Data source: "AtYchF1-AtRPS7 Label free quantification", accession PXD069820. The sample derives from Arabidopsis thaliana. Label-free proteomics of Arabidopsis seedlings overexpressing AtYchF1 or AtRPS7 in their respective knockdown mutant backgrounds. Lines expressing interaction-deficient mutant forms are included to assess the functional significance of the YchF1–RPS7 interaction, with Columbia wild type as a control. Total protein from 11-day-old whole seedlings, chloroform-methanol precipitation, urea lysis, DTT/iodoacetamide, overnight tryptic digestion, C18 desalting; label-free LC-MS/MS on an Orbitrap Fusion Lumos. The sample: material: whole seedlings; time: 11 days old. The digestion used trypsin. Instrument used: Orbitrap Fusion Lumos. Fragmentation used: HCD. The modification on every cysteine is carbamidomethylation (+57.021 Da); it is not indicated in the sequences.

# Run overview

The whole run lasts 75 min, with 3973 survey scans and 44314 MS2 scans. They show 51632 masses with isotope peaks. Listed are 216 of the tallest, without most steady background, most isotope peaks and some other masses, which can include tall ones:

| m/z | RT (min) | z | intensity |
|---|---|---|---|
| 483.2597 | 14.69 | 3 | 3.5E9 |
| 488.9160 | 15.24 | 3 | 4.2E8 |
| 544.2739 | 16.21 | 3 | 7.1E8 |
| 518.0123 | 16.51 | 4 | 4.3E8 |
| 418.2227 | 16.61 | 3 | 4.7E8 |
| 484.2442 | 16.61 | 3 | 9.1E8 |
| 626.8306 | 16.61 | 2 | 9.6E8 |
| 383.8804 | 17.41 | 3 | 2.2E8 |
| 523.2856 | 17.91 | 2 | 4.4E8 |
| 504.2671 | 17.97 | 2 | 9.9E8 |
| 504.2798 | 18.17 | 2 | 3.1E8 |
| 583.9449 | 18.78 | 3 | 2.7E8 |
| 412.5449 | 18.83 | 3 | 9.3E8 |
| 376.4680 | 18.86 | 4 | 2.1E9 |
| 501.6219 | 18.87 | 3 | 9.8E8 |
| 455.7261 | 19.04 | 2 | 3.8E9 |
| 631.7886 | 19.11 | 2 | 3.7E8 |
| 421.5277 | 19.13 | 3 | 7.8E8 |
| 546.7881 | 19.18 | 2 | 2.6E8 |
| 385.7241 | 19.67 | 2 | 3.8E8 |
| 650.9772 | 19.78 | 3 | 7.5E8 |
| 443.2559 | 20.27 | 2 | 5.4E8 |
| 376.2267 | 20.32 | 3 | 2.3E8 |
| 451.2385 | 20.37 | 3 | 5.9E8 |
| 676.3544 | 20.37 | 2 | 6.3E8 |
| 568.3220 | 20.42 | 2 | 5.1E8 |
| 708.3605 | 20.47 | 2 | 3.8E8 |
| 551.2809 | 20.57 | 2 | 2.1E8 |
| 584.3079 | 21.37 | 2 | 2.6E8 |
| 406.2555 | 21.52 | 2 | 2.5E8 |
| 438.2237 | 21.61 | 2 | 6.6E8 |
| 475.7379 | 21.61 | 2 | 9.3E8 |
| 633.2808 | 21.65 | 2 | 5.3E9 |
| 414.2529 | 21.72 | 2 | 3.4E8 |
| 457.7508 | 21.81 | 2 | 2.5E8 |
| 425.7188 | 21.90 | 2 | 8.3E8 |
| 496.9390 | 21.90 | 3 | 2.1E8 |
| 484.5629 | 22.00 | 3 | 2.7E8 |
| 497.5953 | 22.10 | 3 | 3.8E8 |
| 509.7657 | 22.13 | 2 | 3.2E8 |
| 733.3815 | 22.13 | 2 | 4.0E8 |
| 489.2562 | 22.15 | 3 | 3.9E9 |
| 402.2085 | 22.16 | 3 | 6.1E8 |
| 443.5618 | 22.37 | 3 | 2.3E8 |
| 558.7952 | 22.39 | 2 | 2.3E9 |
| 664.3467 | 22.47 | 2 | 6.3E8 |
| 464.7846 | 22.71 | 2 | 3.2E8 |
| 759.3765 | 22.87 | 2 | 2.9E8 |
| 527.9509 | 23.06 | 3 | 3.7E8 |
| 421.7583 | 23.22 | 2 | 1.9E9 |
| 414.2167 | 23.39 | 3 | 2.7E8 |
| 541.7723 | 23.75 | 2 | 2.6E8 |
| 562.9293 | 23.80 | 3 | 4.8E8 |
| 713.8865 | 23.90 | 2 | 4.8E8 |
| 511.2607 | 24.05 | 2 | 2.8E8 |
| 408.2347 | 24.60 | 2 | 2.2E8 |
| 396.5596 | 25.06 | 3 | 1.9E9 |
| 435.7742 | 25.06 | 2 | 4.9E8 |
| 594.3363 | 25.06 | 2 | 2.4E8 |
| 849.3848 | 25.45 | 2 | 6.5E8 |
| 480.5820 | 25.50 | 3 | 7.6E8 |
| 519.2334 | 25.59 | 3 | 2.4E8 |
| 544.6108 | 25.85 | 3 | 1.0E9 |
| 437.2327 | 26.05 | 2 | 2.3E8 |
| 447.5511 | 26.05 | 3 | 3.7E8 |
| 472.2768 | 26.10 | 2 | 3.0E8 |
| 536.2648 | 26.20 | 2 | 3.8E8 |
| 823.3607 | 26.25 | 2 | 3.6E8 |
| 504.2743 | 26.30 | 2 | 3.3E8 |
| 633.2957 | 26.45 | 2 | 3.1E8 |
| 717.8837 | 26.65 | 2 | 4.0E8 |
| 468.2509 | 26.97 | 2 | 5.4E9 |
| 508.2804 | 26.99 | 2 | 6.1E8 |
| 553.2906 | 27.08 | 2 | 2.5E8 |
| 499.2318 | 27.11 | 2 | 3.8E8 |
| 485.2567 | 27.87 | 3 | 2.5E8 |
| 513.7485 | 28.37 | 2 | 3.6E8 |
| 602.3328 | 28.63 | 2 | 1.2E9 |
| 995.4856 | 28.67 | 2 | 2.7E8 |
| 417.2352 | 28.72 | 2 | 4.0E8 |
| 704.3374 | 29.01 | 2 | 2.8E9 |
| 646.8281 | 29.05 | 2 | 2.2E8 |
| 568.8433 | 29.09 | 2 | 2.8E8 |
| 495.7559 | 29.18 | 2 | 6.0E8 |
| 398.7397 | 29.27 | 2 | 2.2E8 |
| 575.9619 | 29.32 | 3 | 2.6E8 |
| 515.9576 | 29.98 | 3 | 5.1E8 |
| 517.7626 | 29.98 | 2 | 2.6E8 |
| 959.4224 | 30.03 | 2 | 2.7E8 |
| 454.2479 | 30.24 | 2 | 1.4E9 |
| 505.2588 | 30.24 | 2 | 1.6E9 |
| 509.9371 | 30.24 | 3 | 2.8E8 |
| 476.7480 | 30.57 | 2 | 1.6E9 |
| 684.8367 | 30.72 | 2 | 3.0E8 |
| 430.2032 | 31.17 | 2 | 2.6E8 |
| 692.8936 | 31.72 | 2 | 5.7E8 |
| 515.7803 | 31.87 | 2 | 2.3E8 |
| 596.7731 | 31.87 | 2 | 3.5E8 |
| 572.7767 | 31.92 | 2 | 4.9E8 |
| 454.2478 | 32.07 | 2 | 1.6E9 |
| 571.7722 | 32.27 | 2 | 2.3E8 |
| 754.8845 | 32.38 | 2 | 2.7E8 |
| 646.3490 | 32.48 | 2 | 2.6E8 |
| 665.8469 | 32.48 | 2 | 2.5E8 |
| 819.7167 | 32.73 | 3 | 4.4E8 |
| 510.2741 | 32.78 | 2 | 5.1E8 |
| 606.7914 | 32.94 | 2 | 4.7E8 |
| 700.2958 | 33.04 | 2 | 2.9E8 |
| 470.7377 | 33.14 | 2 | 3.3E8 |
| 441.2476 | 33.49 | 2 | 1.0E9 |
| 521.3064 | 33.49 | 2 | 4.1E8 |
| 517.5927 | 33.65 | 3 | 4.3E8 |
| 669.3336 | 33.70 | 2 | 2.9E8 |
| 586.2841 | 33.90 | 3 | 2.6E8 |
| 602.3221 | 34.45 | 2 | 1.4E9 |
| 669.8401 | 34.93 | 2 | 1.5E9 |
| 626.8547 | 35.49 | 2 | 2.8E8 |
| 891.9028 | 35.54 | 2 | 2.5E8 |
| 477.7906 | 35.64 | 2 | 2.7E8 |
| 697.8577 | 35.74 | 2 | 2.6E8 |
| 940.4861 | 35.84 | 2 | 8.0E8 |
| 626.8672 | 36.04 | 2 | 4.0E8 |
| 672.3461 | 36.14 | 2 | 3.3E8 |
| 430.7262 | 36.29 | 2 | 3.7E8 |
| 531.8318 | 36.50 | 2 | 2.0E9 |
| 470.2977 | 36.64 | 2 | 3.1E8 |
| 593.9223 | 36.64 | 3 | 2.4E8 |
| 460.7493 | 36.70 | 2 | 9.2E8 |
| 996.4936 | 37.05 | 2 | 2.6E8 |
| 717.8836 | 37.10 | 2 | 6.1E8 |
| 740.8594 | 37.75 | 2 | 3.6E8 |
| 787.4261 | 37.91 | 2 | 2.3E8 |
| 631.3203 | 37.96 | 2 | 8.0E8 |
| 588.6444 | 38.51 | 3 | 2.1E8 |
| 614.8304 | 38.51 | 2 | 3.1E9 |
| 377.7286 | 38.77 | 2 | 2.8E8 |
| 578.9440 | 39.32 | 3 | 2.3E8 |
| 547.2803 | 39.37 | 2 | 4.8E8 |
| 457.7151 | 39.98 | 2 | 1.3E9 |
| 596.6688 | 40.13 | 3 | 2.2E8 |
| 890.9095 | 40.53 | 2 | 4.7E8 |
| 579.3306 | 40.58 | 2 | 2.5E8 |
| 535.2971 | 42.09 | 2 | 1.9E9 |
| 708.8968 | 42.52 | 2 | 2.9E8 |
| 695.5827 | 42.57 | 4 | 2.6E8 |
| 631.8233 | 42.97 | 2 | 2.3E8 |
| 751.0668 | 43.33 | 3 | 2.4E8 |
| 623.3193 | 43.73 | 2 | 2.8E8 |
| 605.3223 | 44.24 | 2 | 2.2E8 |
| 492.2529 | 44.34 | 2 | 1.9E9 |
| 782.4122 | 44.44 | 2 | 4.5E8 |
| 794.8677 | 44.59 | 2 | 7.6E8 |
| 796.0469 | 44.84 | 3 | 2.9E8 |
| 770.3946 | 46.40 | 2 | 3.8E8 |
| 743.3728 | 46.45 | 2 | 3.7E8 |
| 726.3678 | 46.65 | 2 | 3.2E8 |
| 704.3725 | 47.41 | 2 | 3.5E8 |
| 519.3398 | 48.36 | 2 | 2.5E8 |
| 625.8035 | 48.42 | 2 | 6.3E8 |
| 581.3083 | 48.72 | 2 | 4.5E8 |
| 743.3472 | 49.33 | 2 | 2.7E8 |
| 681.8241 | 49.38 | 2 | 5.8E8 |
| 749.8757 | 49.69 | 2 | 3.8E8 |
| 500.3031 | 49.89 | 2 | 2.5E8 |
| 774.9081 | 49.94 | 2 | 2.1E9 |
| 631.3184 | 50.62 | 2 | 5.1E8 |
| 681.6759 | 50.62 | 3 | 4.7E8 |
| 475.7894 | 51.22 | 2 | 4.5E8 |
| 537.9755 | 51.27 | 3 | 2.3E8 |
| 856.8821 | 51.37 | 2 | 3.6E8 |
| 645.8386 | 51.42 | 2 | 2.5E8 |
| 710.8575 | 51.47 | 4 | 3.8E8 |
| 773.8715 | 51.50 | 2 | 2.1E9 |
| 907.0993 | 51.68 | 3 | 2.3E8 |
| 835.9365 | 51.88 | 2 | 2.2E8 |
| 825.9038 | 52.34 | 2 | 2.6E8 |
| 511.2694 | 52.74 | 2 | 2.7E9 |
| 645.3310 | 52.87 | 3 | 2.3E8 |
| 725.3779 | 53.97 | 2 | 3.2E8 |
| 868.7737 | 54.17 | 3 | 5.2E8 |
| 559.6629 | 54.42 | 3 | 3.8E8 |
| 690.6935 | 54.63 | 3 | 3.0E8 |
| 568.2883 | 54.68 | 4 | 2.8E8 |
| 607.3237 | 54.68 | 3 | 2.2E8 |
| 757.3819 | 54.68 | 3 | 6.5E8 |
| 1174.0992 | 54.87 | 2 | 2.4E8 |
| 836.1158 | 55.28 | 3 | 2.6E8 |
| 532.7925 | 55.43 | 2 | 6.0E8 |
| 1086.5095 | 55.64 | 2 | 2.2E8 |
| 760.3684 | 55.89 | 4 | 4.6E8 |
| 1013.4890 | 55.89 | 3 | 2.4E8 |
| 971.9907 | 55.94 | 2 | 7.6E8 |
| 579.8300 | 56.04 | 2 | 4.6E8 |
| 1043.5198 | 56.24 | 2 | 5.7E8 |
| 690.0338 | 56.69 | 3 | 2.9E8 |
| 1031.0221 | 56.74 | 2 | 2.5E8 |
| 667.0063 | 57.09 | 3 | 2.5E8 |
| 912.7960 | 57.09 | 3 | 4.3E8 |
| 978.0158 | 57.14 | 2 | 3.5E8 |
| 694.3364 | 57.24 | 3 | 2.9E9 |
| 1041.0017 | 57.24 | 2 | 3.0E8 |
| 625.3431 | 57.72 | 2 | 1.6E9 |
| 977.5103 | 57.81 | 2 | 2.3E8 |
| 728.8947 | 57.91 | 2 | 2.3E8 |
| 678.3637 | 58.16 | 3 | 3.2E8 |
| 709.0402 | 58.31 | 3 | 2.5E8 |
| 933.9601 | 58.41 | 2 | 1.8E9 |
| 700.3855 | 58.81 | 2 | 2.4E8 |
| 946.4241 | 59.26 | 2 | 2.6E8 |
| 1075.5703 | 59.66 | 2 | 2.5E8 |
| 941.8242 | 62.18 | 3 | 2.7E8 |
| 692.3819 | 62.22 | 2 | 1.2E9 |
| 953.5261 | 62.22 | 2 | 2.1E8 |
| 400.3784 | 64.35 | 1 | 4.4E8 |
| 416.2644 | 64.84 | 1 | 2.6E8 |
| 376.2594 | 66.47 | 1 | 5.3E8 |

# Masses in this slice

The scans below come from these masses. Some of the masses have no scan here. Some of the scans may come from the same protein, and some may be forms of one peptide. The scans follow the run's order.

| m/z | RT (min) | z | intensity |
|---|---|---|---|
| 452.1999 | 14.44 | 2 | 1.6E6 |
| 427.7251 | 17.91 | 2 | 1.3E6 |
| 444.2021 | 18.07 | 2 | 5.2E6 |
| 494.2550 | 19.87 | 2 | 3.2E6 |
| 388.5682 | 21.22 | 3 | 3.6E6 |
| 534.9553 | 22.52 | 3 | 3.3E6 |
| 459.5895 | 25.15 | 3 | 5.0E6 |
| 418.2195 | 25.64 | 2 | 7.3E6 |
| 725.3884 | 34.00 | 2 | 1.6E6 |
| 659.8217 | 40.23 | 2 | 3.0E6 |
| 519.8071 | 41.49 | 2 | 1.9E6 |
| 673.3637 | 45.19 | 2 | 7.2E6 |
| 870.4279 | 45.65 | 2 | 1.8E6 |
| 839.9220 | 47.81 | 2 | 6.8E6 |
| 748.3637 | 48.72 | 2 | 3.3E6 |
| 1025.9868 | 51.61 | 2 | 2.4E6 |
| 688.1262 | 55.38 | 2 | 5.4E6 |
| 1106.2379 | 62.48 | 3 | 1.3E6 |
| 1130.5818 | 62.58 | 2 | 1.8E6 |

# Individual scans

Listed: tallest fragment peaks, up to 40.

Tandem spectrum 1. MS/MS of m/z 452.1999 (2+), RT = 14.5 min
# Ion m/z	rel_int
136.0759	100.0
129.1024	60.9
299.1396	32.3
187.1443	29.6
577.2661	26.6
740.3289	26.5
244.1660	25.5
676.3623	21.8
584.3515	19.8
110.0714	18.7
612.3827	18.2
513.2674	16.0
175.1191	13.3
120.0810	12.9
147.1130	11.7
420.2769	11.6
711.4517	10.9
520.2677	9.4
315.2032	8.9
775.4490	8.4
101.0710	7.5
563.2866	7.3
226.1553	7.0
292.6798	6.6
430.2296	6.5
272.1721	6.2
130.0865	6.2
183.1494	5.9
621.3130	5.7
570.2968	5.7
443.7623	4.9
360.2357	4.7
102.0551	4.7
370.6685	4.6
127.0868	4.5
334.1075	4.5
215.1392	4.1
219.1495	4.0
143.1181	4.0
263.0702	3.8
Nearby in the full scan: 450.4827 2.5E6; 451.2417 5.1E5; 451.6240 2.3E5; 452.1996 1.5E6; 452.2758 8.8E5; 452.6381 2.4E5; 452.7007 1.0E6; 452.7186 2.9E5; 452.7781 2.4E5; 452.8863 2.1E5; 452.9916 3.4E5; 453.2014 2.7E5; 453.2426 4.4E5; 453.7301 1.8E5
Matched peaks:
| m/z | ion |
|---|---|
| 147.1130 | y1 +K |
| 244.1660 | y2 +P |
| 315.2032 | y3 +A |
| 430.2296 | y4 +D |
| 577.2661 | y5 +M(ox) |
| 740.3289 | y6 +Y |
| 370.6685 | y6^2 |
| 129.1024 | y1-H2O |
| 130.0865 | y1-NH3 |
| 226.1553 | y2-H2O |
| 513.2674 | y5-CH4SO |
| 299.1396 | a2 |
| 263.0702 | M(ox)D internal |
| 334.1075 | M(ox)DA internal |
| 136.0759 | immonium Y |
Plausible peptides:
* YYM(ox)DAPK, 99%

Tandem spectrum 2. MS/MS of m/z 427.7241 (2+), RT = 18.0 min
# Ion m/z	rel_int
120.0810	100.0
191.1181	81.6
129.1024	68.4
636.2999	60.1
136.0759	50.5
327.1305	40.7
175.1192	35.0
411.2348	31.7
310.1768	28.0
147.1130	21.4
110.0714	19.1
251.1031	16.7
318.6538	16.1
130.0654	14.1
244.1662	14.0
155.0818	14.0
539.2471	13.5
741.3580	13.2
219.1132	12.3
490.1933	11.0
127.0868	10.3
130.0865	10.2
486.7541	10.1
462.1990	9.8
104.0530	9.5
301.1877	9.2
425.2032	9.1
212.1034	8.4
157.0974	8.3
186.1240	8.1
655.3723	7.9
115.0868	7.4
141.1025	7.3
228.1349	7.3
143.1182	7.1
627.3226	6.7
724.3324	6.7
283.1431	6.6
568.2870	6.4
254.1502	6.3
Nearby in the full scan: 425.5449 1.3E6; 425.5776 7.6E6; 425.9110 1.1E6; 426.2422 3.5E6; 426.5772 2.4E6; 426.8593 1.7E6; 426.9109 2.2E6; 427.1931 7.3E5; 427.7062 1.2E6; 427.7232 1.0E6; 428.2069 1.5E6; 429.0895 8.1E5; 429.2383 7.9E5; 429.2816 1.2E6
Matched peaks:
| m/z | ion |
|---|---|
| 147.1130 | y1 +K |
| 244.1662 | y2 +P |
| 301.1877 | y3 +G |
| 741.3580 | y6 +NYY |
| 228.1349 | b2 +IN |
| 129.1024 | y1-H2O |
| 130.0865 | y1-NH3 |
| 724.3324 | y6-NH3 |
| 136.0759 | immonium Y |
Plausible peptides:
* INYYGPK, 99%

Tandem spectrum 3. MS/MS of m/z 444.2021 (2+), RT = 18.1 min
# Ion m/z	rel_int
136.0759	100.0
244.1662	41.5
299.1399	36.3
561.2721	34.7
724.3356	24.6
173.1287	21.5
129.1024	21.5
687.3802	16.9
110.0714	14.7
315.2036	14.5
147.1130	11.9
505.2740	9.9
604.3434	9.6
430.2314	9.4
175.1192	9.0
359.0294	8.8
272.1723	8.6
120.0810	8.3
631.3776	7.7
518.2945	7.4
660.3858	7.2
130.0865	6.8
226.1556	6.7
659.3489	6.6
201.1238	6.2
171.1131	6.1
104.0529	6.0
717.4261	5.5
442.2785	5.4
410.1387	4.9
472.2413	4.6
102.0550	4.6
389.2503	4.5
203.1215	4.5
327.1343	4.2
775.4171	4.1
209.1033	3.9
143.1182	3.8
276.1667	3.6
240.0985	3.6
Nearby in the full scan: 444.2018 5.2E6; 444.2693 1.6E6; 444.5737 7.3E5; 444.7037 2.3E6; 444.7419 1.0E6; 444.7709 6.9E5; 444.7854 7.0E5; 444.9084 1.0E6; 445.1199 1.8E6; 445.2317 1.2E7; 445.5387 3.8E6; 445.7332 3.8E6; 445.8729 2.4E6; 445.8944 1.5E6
Compared with scan 1, this peptide measures about 16.00 Da lighter. The peaks in common include that scan's y1, y2, y3 and y4. Moved by the same mass: that scan's y5 to 561.2721, y6 to 724.3356.
Matched peaks:
| m/z | ion |
|---|---|
| 147.1130 | y1 +K |
| 244.1662 | y2 +P |
| 315.2036 | y3 +A |
| 430.2314 | y4 +D |
| 561.2721 | y5 +M |
| 724.3356 | y6 +Y |
| 327.1343 | b2 +YY |
| 129.1024 | y1-H2O |
| 130.0865 | y1-NH3 |
| 226.1556 | y2-H2O |
| 299.1399 | a2 |
| 410.1387 | YMD internal |
| 104.0529 | immonium M |
| 136.0759 | immonium Y |
Plausible peptides:
* YYMDAPK, 99%

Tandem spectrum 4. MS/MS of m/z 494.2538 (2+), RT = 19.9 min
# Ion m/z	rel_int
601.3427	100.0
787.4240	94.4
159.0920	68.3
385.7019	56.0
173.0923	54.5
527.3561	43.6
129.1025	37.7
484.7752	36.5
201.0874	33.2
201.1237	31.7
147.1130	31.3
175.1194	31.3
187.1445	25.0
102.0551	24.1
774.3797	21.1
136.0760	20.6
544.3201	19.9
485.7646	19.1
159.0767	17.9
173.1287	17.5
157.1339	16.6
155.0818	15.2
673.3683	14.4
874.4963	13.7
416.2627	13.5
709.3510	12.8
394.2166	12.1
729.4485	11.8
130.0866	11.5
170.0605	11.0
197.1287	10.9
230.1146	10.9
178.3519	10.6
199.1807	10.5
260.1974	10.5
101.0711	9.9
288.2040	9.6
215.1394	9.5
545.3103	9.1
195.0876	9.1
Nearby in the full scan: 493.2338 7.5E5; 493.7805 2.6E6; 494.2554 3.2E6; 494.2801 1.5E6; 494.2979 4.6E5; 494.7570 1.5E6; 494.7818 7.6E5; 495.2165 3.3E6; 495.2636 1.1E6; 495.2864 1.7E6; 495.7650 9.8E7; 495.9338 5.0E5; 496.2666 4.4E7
Matched peaks:
| m/z | ion |
|---|---|
| 175.1194 | y1 +R |
| 288.2040 | y2 +I |
| 416.2627 | y3 +Q |
| 544.3201 | y4 +Q |
| 601.3427 | y5 +G |
| 787.4240 | y6 +W |
| 394.2166 | y6^2 |
| 201.0874 | b2 +AE |
| 385.7019 | y6-NH3^2 |
| 173.0923 | a2 |
| 101.0711 | immonium Q |
| 102.0551 | immonium E |
| 159.0920 | immonium W |
Plausible peptides:
* AEWGQQIR, 99%

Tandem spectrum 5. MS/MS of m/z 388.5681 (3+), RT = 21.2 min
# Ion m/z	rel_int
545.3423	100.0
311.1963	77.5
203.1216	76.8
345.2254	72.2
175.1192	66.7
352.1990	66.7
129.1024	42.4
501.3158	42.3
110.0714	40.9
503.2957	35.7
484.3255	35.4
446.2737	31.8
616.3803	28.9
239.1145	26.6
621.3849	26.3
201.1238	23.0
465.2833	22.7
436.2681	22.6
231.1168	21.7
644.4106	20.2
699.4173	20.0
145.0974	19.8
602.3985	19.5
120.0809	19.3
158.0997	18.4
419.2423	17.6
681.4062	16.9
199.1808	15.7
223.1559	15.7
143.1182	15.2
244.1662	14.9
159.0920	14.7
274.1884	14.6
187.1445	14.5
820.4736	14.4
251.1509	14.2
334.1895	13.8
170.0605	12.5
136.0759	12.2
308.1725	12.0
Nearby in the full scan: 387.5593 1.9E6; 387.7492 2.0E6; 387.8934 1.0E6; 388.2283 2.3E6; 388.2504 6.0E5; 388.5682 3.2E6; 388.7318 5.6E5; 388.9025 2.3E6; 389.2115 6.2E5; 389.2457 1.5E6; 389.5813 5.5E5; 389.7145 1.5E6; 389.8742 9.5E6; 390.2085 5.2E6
Matched peaks:
| m/z | ion |
|---|---|
| 175.1192 | y1 +R |
| 274.1884 | y2 +V |
| 345.2254 | y3 +A |
| 501.3158 | y5 +GV |
| 699.4173 | y7 +PT |
| 352.1990 | b3 +ITH |
| 465.2833 | b4 +I |
| 681.4062 | y7-H2O |
| 334.1895 | b3-H2O |
| 187.1445 | a2 |
| 110.0714 | immonium H |
Plausible peptides:
* ITHIPTGVAVR, 99%

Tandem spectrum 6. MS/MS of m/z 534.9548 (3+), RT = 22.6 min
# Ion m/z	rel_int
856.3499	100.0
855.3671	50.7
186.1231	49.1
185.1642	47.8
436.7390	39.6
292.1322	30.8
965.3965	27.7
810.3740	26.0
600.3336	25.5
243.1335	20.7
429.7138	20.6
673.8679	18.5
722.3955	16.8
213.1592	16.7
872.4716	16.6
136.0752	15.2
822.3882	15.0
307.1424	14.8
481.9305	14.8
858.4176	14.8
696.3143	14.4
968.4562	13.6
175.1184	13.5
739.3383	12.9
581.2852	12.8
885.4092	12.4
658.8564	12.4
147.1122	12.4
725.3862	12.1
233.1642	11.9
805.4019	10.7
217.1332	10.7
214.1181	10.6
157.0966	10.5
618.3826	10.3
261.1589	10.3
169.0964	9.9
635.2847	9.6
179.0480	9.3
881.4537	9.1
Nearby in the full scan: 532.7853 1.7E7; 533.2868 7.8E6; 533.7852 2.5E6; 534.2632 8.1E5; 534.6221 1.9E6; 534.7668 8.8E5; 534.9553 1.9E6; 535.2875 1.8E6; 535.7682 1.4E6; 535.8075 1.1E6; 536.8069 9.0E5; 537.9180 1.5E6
Matched peaks:
| m/z | ion |
|---|---|
| 147.1122 | y1 +K |
| 618.3826 | y5 |
| 885.4092 | b8 |
Plausible peptides:
* DENRGLEAVETLKK selected as M+1, 50%

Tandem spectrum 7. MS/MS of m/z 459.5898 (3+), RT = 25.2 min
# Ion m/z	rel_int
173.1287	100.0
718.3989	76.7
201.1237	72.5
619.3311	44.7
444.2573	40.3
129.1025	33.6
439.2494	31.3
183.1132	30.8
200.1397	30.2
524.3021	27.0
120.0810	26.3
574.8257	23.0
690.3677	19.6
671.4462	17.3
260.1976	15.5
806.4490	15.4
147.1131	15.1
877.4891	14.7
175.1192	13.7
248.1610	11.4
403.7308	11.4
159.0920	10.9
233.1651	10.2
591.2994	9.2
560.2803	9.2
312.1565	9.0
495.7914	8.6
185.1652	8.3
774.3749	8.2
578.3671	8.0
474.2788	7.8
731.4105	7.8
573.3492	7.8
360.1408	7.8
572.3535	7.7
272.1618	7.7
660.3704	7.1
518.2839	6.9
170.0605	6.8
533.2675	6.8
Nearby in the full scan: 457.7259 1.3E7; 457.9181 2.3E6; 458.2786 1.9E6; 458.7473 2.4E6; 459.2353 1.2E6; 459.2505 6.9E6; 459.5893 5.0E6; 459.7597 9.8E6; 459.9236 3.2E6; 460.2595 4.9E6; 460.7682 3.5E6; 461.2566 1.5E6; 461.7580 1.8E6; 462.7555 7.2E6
Matched peaks:
| m/z | ion |
|---|---|
| 175.1192 | y1 +R |
| 444.2573 | y4 +PAT |
| 572.3535 | y5 +K |
| 806.4490 | y7 +SF |
| 403.7308 | y7^2 |
| 877.4891 | y8 +A |
| 439.2494 | y8^2 |
| 495.7914 | y9^2 +I |
| 524.3021 | y10^2 +G |
| 574.8257 | y11^2 +T |
| 312.1565 | b3-H2O |
| 201.1237 | a2 |
| 272.1618 | TGI internal |
| 120.0810 | immonium F |
Plausible peptides:
* EVTGIASFKPATR, 99%

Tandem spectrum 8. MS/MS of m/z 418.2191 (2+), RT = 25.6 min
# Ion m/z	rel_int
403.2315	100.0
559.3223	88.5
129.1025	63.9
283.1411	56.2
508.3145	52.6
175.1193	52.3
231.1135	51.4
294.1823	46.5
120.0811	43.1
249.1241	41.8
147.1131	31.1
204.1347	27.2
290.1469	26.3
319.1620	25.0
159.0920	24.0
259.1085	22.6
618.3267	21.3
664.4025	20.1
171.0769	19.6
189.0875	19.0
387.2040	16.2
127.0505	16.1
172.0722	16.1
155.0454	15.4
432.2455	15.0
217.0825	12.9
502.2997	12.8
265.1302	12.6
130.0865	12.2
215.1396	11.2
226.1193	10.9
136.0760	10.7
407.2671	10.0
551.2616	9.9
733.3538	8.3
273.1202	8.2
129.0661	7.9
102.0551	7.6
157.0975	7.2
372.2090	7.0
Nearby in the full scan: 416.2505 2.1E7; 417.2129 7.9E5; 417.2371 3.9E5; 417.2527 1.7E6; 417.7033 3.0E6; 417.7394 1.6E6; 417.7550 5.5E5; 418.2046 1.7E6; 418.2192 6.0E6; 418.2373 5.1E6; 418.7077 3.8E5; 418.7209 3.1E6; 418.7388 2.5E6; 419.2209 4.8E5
Matched peaks:
| m/z | ion |
|---|---|
| 175.1193 | y1 +R |
| 290.1469 | y2 +D |
| 403.2315 | y3 +I |
| 502.2997 | y4 +V |
| 559.3223 | y5 +G |
| 273.1202 | y2-NH3 |
| 259.1085 | b2-H2O |
| 102.0551 | a1 |
| 249.1241 | a2 |
| 120.0811 | immonium F |
Plausible peptides:
* EFGVIDR, 99%
Likely interfering peptide: TDWLDGK (2+), giving y1 147.1131, y2 204.1347, b2 217.0825, y3 319.1620, y4 432.2455, y5 618.3267, y6 733.3538

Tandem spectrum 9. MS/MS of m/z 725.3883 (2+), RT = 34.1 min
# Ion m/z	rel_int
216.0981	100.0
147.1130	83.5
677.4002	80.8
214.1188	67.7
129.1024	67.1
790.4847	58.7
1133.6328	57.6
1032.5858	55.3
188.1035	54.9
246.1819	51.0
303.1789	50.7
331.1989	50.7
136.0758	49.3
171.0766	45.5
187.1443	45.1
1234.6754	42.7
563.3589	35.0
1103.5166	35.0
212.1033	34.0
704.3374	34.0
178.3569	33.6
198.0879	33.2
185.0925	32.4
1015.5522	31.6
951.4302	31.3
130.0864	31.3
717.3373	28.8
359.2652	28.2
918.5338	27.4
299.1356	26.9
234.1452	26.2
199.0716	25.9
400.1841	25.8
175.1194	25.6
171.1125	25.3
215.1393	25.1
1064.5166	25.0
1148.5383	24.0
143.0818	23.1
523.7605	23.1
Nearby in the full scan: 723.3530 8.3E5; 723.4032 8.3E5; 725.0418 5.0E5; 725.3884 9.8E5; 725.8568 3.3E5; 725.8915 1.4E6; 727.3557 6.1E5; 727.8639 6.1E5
Matched peaks:
| m/z | ion |
|---|---|
| 147.1130 | y1 +K |
| 246.1819 | y2 +V |
| 359.2652 | y3 +I |
| 563.3589 | y5 +GF |
| 677.4002 | y6 +N |
| 790.4847 | y7 +I |
| 918.5338 | y8 +Q |
| 1032.5858 | y9 +N |
| 1133.6328 | y10 +T |
| 1234.6754 | y11 +T |
| 216.0981 | b2 +NT |
| 129.1024 | y1-H2O |
| 130.0864 | y1-NH3 |
| 1015.5522 | y9-NH3 |
| 198.0879 | b2-H2O |
| 199.0716 | b2-NH3 |
| 299.1356 | b3-H2O |
| 400.1841 | b4-H2O |
| 188.1035 | a2 |
Plausible peptides:
* NTTTNQINGFIVK, 99%

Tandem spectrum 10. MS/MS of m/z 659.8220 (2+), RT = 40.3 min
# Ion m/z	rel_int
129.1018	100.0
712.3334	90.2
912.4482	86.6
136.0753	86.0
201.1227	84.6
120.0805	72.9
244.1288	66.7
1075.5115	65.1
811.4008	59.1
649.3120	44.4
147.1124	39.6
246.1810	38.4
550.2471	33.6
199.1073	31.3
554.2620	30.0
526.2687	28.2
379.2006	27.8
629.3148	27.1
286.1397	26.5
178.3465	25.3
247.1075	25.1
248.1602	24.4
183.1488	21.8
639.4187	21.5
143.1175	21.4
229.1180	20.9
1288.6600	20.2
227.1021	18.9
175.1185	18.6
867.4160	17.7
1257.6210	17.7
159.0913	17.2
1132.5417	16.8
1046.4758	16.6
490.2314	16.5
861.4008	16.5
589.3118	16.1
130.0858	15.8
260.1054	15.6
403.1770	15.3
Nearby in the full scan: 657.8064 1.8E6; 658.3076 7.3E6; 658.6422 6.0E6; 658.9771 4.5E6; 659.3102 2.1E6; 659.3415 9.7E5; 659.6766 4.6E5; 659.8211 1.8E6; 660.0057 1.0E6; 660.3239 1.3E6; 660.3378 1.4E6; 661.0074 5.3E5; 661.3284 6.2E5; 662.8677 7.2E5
Matched peaks:
| m/z | ion |
|---|---|
| 147.1124 | y1 +K |
| 248.1602 | y2 +T |
| 379.2006 | y3 +M |
| 526.2687 | y4 +F |
| 712.3334 | y6 +GE |
| 811.4008 | y7 +V |
| 912.4482 | y8 +T |
| 1075.5115 | y9 +Y |
| 244.1288 | b3 +SGV |
| 129.1018 | y1-H2O |
| 130.0858 | y1-NH3 |
| 490.2314 | b5-H2O |
| 201.1227 | TV internal |
| 286.1397 | VGE internal |
| 120.0805 | immonium F |
| 136.0753 | immonium Y |
Plausible peptides:
* SGVYTVGEFMTK, 99%

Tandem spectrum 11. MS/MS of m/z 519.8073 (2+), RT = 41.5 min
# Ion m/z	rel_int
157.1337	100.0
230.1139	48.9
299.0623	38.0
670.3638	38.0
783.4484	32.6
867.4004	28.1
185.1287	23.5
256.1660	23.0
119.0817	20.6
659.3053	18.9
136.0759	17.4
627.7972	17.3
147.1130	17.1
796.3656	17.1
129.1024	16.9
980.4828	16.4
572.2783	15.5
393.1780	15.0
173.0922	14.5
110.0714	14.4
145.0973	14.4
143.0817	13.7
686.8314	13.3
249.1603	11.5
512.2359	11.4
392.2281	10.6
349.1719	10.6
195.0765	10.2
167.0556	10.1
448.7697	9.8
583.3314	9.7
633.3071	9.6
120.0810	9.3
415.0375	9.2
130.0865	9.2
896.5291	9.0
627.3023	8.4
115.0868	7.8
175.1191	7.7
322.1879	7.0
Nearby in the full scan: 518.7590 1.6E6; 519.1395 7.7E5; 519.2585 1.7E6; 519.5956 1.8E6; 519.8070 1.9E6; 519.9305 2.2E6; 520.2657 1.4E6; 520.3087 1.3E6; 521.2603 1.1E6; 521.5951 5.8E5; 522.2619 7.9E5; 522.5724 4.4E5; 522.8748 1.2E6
Matched peaks:
| m/z | ion |
|---|---|
| 175.1191 | y1 +R |
| 670.3638 | y7 |
| 783.4484 | y8 +I |
| 392.2281 | y8^2 |
| 896.5291 | y9 +L |
| 448.7697 | y9^2 |
| 143.0817 | b1 +(carb)-V |
| 256.1660 | b2 +L |
| 115.0868 | a1 |
Plausible peptides:
* (carb)-VLILGGGPNR, 40%

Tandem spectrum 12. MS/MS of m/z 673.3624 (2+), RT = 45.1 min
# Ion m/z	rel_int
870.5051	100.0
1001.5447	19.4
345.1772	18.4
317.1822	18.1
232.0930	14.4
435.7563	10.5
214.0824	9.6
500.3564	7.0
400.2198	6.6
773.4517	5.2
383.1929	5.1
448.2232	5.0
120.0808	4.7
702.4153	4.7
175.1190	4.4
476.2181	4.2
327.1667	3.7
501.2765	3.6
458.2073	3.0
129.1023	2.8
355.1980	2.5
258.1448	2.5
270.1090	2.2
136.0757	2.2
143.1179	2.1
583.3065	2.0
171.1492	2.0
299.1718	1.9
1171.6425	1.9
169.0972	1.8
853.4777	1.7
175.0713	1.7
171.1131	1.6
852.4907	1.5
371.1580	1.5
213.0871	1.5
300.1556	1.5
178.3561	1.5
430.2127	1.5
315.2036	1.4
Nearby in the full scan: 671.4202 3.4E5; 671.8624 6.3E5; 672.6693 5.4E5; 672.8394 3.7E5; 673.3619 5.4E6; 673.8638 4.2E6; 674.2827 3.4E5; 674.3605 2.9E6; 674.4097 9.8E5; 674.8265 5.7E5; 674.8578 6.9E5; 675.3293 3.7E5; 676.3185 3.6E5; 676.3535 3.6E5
Matched peaks:
| m/z | ion |
|---|---|
| 175.1190 | y1 +R |
| 500.3564 | y4 +VLI |
| 702.4153 | y6 +SD |
| 773.4517 | y7 +A |
| 870.5051 | y8 +P |
| 435.7563 | y8^2 |
| 1001.5447 | y9 +M |
| 501.2765 | y9^2 |
| 1171.6425 | y11 +GL |
| 175.0713 | b2 +SS |
| 232.0930 | b3 +G |
| 345.1772 | b4 +L |
| 476.2181 | b5 +M |
| 852.4907 | y8-H2O |
| 853.4777 | y8-NH3 |
| 214.0824 | b3-H2O |
| 327.1667 | b4-H2O |
| 458.2073 | b5-H2O |
| 317.1822 | a4 |
| 448.2232 | a5 |
| 143.1179 | GL-CO internal |
| 169.0972 | PA internal |
| 171.1131 | GL internal |
| 258.1448 | SGL internal |
| 371.1580 | PASD internal |
| 583.3065 | PASDVL internal |
Plausible peptides:
* SSGLMPASDVLIR, 99%

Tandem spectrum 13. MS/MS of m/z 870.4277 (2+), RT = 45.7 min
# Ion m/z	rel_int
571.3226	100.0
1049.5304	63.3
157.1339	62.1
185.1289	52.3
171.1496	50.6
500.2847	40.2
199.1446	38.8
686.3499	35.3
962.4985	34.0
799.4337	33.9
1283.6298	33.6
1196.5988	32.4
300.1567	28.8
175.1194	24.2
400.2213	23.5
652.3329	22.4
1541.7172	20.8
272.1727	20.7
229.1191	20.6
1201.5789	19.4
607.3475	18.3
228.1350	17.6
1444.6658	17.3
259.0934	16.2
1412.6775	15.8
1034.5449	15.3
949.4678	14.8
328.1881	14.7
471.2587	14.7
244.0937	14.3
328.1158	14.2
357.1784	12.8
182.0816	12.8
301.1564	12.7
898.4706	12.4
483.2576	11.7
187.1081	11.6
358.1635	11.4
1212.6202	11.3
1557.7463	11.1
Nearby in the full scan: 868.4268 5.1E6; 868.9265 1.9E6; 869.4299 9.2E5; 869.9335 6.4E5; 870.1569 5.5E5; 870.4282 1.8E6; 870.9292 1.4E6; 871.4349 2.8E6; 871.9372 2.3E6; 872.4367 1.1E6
Matched peaks:
| m/z | ion |
|---|---|
| 175.1194 | y1 +R |
| 500.2847 | y4 +PVE |
| 571.3226 | y5 +A |
| 686.3499 | y6 +D |
| 799.4337 | y7 +L |
| 400.2213 | y7^2 |
| 962.4985 | y8 +Y |
| 1049.5304 | y9 +S |
| 1196.5988 | y10 +F |
| 1283.6298 | y11 +S |
| 1412.6775 | y12 +E |
| 1541.7172 | y13 +E |
| 199.1446 | b2 +VV |
| 328.1881 | b3 +E |
| 483.2576 | y4-NH3 |
| 171.1496 | a2 |
| 229.1191 | VE internal |
| 259.0934 | EE internal |
| 300.1567 | LDA internal |
| 358.1635 | VEE internal |
Plausible peptides:
* VVEESFSYLDAPVER, 99%

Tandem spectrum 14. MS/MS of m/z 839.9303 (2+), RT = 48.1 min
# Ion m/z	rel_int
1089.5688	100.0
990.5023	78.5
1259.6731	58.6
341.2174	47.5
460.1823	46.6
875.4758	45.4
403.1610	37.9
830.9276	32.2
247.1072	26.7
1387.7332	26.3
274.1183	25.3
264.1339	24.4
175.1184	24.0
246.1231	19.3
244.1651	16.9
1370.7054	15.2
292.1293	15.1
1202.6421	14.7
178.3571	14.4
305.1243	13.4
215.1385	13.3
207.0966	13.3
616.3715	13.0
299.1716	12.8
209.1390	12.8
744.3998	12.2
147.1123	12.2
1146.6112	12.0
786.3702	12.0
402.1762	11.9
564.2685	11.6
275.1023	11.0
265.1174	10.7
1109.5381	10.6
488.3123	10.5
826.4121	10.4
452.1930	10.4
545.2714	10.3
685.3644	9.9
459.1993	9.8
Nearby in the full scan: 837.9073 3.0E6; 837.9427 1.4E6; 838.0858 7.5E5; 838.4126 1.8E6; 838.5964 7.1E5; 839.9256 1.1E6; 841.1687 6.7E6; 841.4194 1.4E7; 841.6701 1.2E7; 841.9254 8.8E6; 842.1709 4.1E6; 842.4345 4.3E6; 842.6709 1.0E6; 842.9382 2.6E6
Matched peaks:
| m/z | ion |
|---|---|
| 175.1184 | y1 +R |
| 488.3123 | y4 +TIV |
| 616.3715 | y5 +Q |
| 875.4758 | y7 +CV |
| 990.5023 | y8 +D |
| 1089.5688 | y9 +V |
| 1202.6421 | y10 +I |
| 1259.6731 | y11 +G |
| 1387.7332 | y12 +Q |
| 292.1293 | b2 +QY |
| 1370.7054 | y12-NH3 |
| 685.3644 | y12-H2O^2 |
| 274.1183 | b2-H2O |
| 275.1023 | b2-NH3 |
| 402.1762 | b3-H2O |
| 403.1610 | b3-NH3 |
| 459.1993 | b4-H2O |
| 460.1823 | b4-NH3 |
| 786.3702 | b7-H2O |
| 264.1339 | a2 |
| 830.9276 | precursor-H2O^2 |
| 215.1385 | TI internal |
| 299.1716 | QGI internal |
Plausible peptides:
* QYQGIVDCVQTIVR, 99%

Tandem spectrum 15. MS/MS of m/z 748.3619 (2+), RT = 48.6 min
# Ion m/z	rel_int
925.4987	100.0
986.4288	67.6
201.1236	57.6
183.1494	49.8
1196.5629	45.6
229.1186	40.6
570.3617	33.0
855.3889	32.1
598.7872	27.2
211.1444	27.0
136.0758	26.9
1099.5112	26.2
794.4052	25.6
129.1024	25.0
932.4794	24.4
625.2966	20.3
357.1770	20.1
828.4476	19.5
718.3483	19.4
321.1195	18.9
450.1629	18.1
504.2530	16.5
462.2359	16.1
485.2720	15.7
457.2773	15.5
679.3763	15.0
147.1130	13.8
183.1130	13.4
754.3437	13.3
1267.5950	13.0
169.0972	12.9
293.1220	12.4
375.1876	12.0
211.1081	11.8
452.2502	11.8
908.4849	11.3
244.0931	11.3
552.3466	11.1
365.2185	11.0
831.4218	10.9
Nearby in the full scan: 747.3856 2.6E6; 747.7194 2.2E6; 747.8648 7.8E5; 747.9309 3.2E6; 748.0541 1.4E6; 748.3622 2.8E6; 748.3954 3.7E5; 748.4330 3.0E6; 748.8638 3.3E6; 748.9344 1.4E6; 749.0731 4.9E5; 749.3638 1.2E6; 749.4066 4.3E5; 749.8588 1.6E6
Matched peaks:
| m/z | ion |
|---|---|
| 147.1130 | y1 +K |
| 462.2359 | y3 +WE |
| 625.2966 | y4 +Y |
| 754.3437 | y5 +E |
| 855.3889 | y6 +T |
| 986.4288 | y7 +M |
| 1099.5112 | y8 +I |
| 1196.5629 | y9 +P |
| 598.7872 | y9^2 |
| 1267.5950 | y10 +A |
| 229.1186 | b2 +EV |
| 129.1024 | y1-H2O |
| 211.1081 | b2-H2O |
| 201.1236 | a2 |
| 169.0972 | AP internal |
| 183.1494 | PI-CO internal |
| 211.1444 | PI internal |
| 136.0758 | immonium Y |
Plausible peptides:
* EVAPIMTEYWEK, 99%
Likely interfering peptide: LKQSLPPGLSVQDL (2+), giving y3 375.1876, b4 457.2773, b5 570.3617, y8 828.4476, y9 925.4987

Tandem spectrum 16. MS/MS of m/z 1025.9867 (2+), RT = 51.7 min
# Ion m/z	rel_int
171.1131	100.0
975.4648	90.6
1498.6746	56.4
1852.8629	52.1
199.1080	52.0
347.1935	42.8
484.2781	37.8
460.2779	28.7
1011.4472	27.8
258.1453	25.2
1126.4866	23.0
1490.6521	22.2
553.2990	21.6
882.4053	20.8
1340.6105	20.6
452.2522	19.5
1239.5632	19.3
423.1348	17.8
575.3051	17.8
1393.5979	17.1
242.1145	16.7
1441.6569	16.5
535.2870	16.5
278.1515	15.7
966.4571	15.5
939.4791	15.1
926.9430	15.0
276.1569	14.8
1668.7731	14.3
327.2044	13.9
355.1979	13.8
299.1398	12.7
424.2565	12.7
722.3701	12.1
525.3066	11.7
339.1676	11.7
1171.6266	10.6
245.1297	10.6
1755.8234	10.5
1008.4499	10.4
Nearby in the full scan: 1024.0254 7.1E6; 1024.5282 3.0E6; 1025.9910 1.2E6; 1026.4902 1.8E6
Matched peaks:
| m/z | ion |
|---|---|
| 276.1569 | y2 +EK |
| 347.1935 | y3 +A |
| 460.2779 | y4 +I |
| 575.3051 | y5 +D |
| 722.3701 | y6 +F |
| 882.4053 | y7 +C |
| 1011.4472 | y8 +E |
| 1126.4866 | y9 +D |
| 1239.5632 | y10 +L |
| 1340.6105 | y11 +T |
| 1441.6569 | y12 +T |
| 1498.6746 | y13 +G |
| 1668.7731 | y15 +GI |
| 1755.8234 | y16 +S |
| 1852.8629 | y17 +P |
| 926.9430 | y17^2 |
| 975.4648 | y18^2 +P |
| 199.1080 | b2 +TP |
| 553.2990 | b6 |
| 258.1453 | y2-H2O |
| 966.4571 | y18-H2O^2 |
| 278.1515 | b3-H2O |
| 535.2870 | b6-H2O |
| 171.1131 | a2 |
| 525.3066 | a6 |
| 242.1145 | PSG internal |
| 339.1676 | PPSG internal |
| 355.1979 | PSGI internal |
| 423.1348 | CFD internal |
| 452.2522 | PPSGI internal |
Plausible peptides:
* TPPSGIGTTLDECFDIAEK, 99%

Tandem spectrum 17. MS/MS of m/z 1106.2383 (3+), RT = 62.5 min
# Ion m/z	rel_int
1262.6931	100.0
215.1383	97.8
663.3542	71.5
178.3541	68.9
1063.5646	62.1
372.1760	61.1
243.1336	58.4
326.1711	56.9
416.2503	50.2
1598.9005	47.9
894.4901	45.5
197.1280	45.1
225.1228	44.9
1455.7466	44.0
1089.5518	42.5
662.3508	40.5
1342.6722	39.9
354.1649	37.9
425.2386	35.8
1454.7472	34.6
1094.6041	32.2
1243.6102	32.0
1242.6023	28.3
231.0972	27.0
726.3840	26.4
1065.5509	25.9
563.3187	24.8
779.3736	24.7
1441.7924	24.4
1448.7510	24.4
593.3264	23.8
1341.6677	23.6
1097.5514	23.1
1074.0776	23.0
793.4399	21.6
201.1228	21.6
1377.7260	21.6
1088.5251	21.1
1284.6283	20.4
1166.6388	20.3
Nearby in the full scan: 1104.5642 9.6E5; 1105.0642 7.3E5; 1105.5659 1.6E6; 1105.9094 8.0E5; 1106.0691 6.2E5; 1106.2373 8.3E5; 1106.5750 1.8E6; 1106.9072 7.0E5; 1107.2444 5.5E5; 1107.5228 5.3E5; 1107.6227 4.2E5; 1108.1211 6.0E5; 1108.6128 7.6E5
Matched peaks:
| m/z | ion |
|---|---|
| 197.1280 | y3^2 +FVK |
| 593.3264 | y5 +AE |
| 793.4399 | y7 +SL |
| 894.4901 | y8 +T |
| 1094.6041 | y10 +SI |
| 1262.6931 | y12 +PA |
| 1377.7260 | y13 +D |
| 1448.7510 | y14 +A |
| 243.1336 | b2 +EL |
| 372.1760 | b3 +E |
| 225.1228 | b2-H2O |
| 354.1649 | b3-H2O |
| 215.1383 | a2 |
Plausible peptides:
* ELEISDQSLLFHQLDVADPASITSLAEFVK selected as M+1, 85%

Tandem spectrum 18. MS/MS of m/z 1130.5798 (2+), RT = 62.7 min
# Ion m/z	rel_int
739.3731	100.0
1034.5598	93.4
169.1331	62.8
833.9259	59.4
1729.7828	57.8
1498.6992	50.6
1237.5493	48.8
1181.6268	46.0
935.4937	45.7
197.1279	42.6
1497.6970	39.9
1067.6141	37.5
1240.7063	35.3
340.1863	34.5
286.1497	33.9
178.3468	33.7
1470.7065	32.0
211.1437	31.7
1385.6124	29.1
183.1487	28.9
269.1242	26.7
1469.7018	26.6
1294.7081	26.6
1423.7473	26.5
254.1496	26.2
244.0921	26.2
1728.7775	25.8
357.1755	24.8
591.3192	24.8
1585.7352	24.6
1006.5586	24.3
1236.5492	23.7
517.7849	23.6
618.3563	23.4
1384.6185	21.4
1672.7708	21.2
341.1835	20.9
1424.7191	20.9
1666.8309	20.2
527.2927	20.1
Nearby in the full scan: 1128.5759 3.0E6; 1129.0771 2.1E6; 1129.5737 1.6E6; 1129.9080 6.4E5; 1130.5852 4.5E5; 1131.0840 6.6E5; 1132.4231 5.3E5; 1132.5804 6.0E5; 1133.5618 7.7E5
Matched peaks:
| m/z | ion |
|---|---|
| 1424.7191 | y12 |
| 527.2927 | b5 |
| 739.3731 | b7 +PD |
| 935.4937 | b9 +PV |
| 1034.5598 | b10 +V |
| 517.7849 | b10^2 |
| 1181.6268 | b11 +F |
| 591.3192 | b11^2 |
| 1294.7081 | b12 +L |
| 1423.7473 | b13 +E |
| 1666.8309 | b15 +NE |
| 833.9259 | b15^2 |
| 357.1755 | LEN internal |
Plausible peptides:
* AAIRDPDPVVFLENELLYGE, 90%

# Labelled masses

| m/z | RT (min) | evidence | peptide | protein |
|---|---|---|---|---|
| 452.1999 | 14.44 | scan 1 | YYM(ox)DAPK | CLPR3 |
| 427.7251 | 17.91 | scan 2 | INYYGPK | SDR1 (or a close relative) |
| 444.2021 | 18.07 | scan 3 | YYMDAPK | CLPR3 |
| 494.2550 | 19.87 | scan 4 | AEWGQQIR | PRFB1 |
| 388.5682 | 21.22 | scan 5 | ITHIPTGVAVR | PRFB1 |
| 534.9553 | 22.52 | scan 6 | DENRGLEAVETLKK selected as M+1 (uncertain) | SDR1, if the peptide is right |
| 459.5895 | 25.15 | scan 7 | EVTGIASFKPATR | ACX4 |
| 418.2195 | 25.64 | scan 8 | EFGVIDR | CLPR3 |
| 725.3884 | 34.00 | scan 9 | NTTTNQINGFIVK | ACX4 |
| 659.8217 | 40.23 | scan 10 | SGVYTVGEFMTK | CBSX1 |
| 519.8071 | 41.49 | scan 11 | (carb)-VLILGGGPNR (only a guess) | CARB, if the peptide is right |
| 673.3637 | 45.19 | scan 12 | SSGLMPASDVLIR | CLPR3 |
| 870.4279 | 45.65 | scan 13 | VVEESFSYLDAPVER | PDH2 |
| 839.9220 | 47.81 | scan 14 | QYQGIVDCVQTIVR | SAMC1 |
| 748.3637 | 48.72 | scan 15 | EVAPIMTEYWEK | ACX4 |
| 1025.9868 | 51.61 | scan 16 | TPPSGIGTTLDECFDIAEK | CARB |
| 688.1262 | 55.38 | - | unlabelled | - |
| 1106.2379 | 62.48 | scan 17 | ELEISDQSLLFHQLDVADPASITSLAEFVK selected as M+1 | SDR1 |
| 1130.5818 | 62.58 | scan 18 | AAIRDPDPVVFLENELLYGE | PDH2 |

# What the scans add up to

- Scans 1, 3, 8 and 12: 3 peptides of ATP-dependent Clp protease proteolytic subunit-related protein 3, chloroplastic (CLPR3, Q8L770). These scans cover residues 240-252, 286-292 and 295-301 of its 330 residues.
- Scans 2 and 17: 2 peptides of (+)-neomenthol dehydrogenase (SDR1, Q9M2E2). These scans cover residues 53-82 and 135-141 of its 296 residues. 1 of the peptides could also come from a close relative. Scan 6 may belong here too.
- Scans 4 and 5: 2 peptides of Peptide chain release factor PrfB1, chloroplastic (PRFB1, Q9LVY0). These scans cover residues 343-353 and 397-404 of its 456 residues.
- Scans 7, 9 and 15: 3 peptides of Acyl-coenzyme A oxidase 4, peroxisomal (ACX4, Q96329). These scans cover residues 73-84, 221-233 and 421-433 of its 436 residues.
- Scans 13 and 18: 2 peptides of Pyruvate dehydrogenase E1 component subunit beta-1, mitochondrial (PDH2, Q38799). These scans cover residues 192-211 and 312-326 of its 363 residues.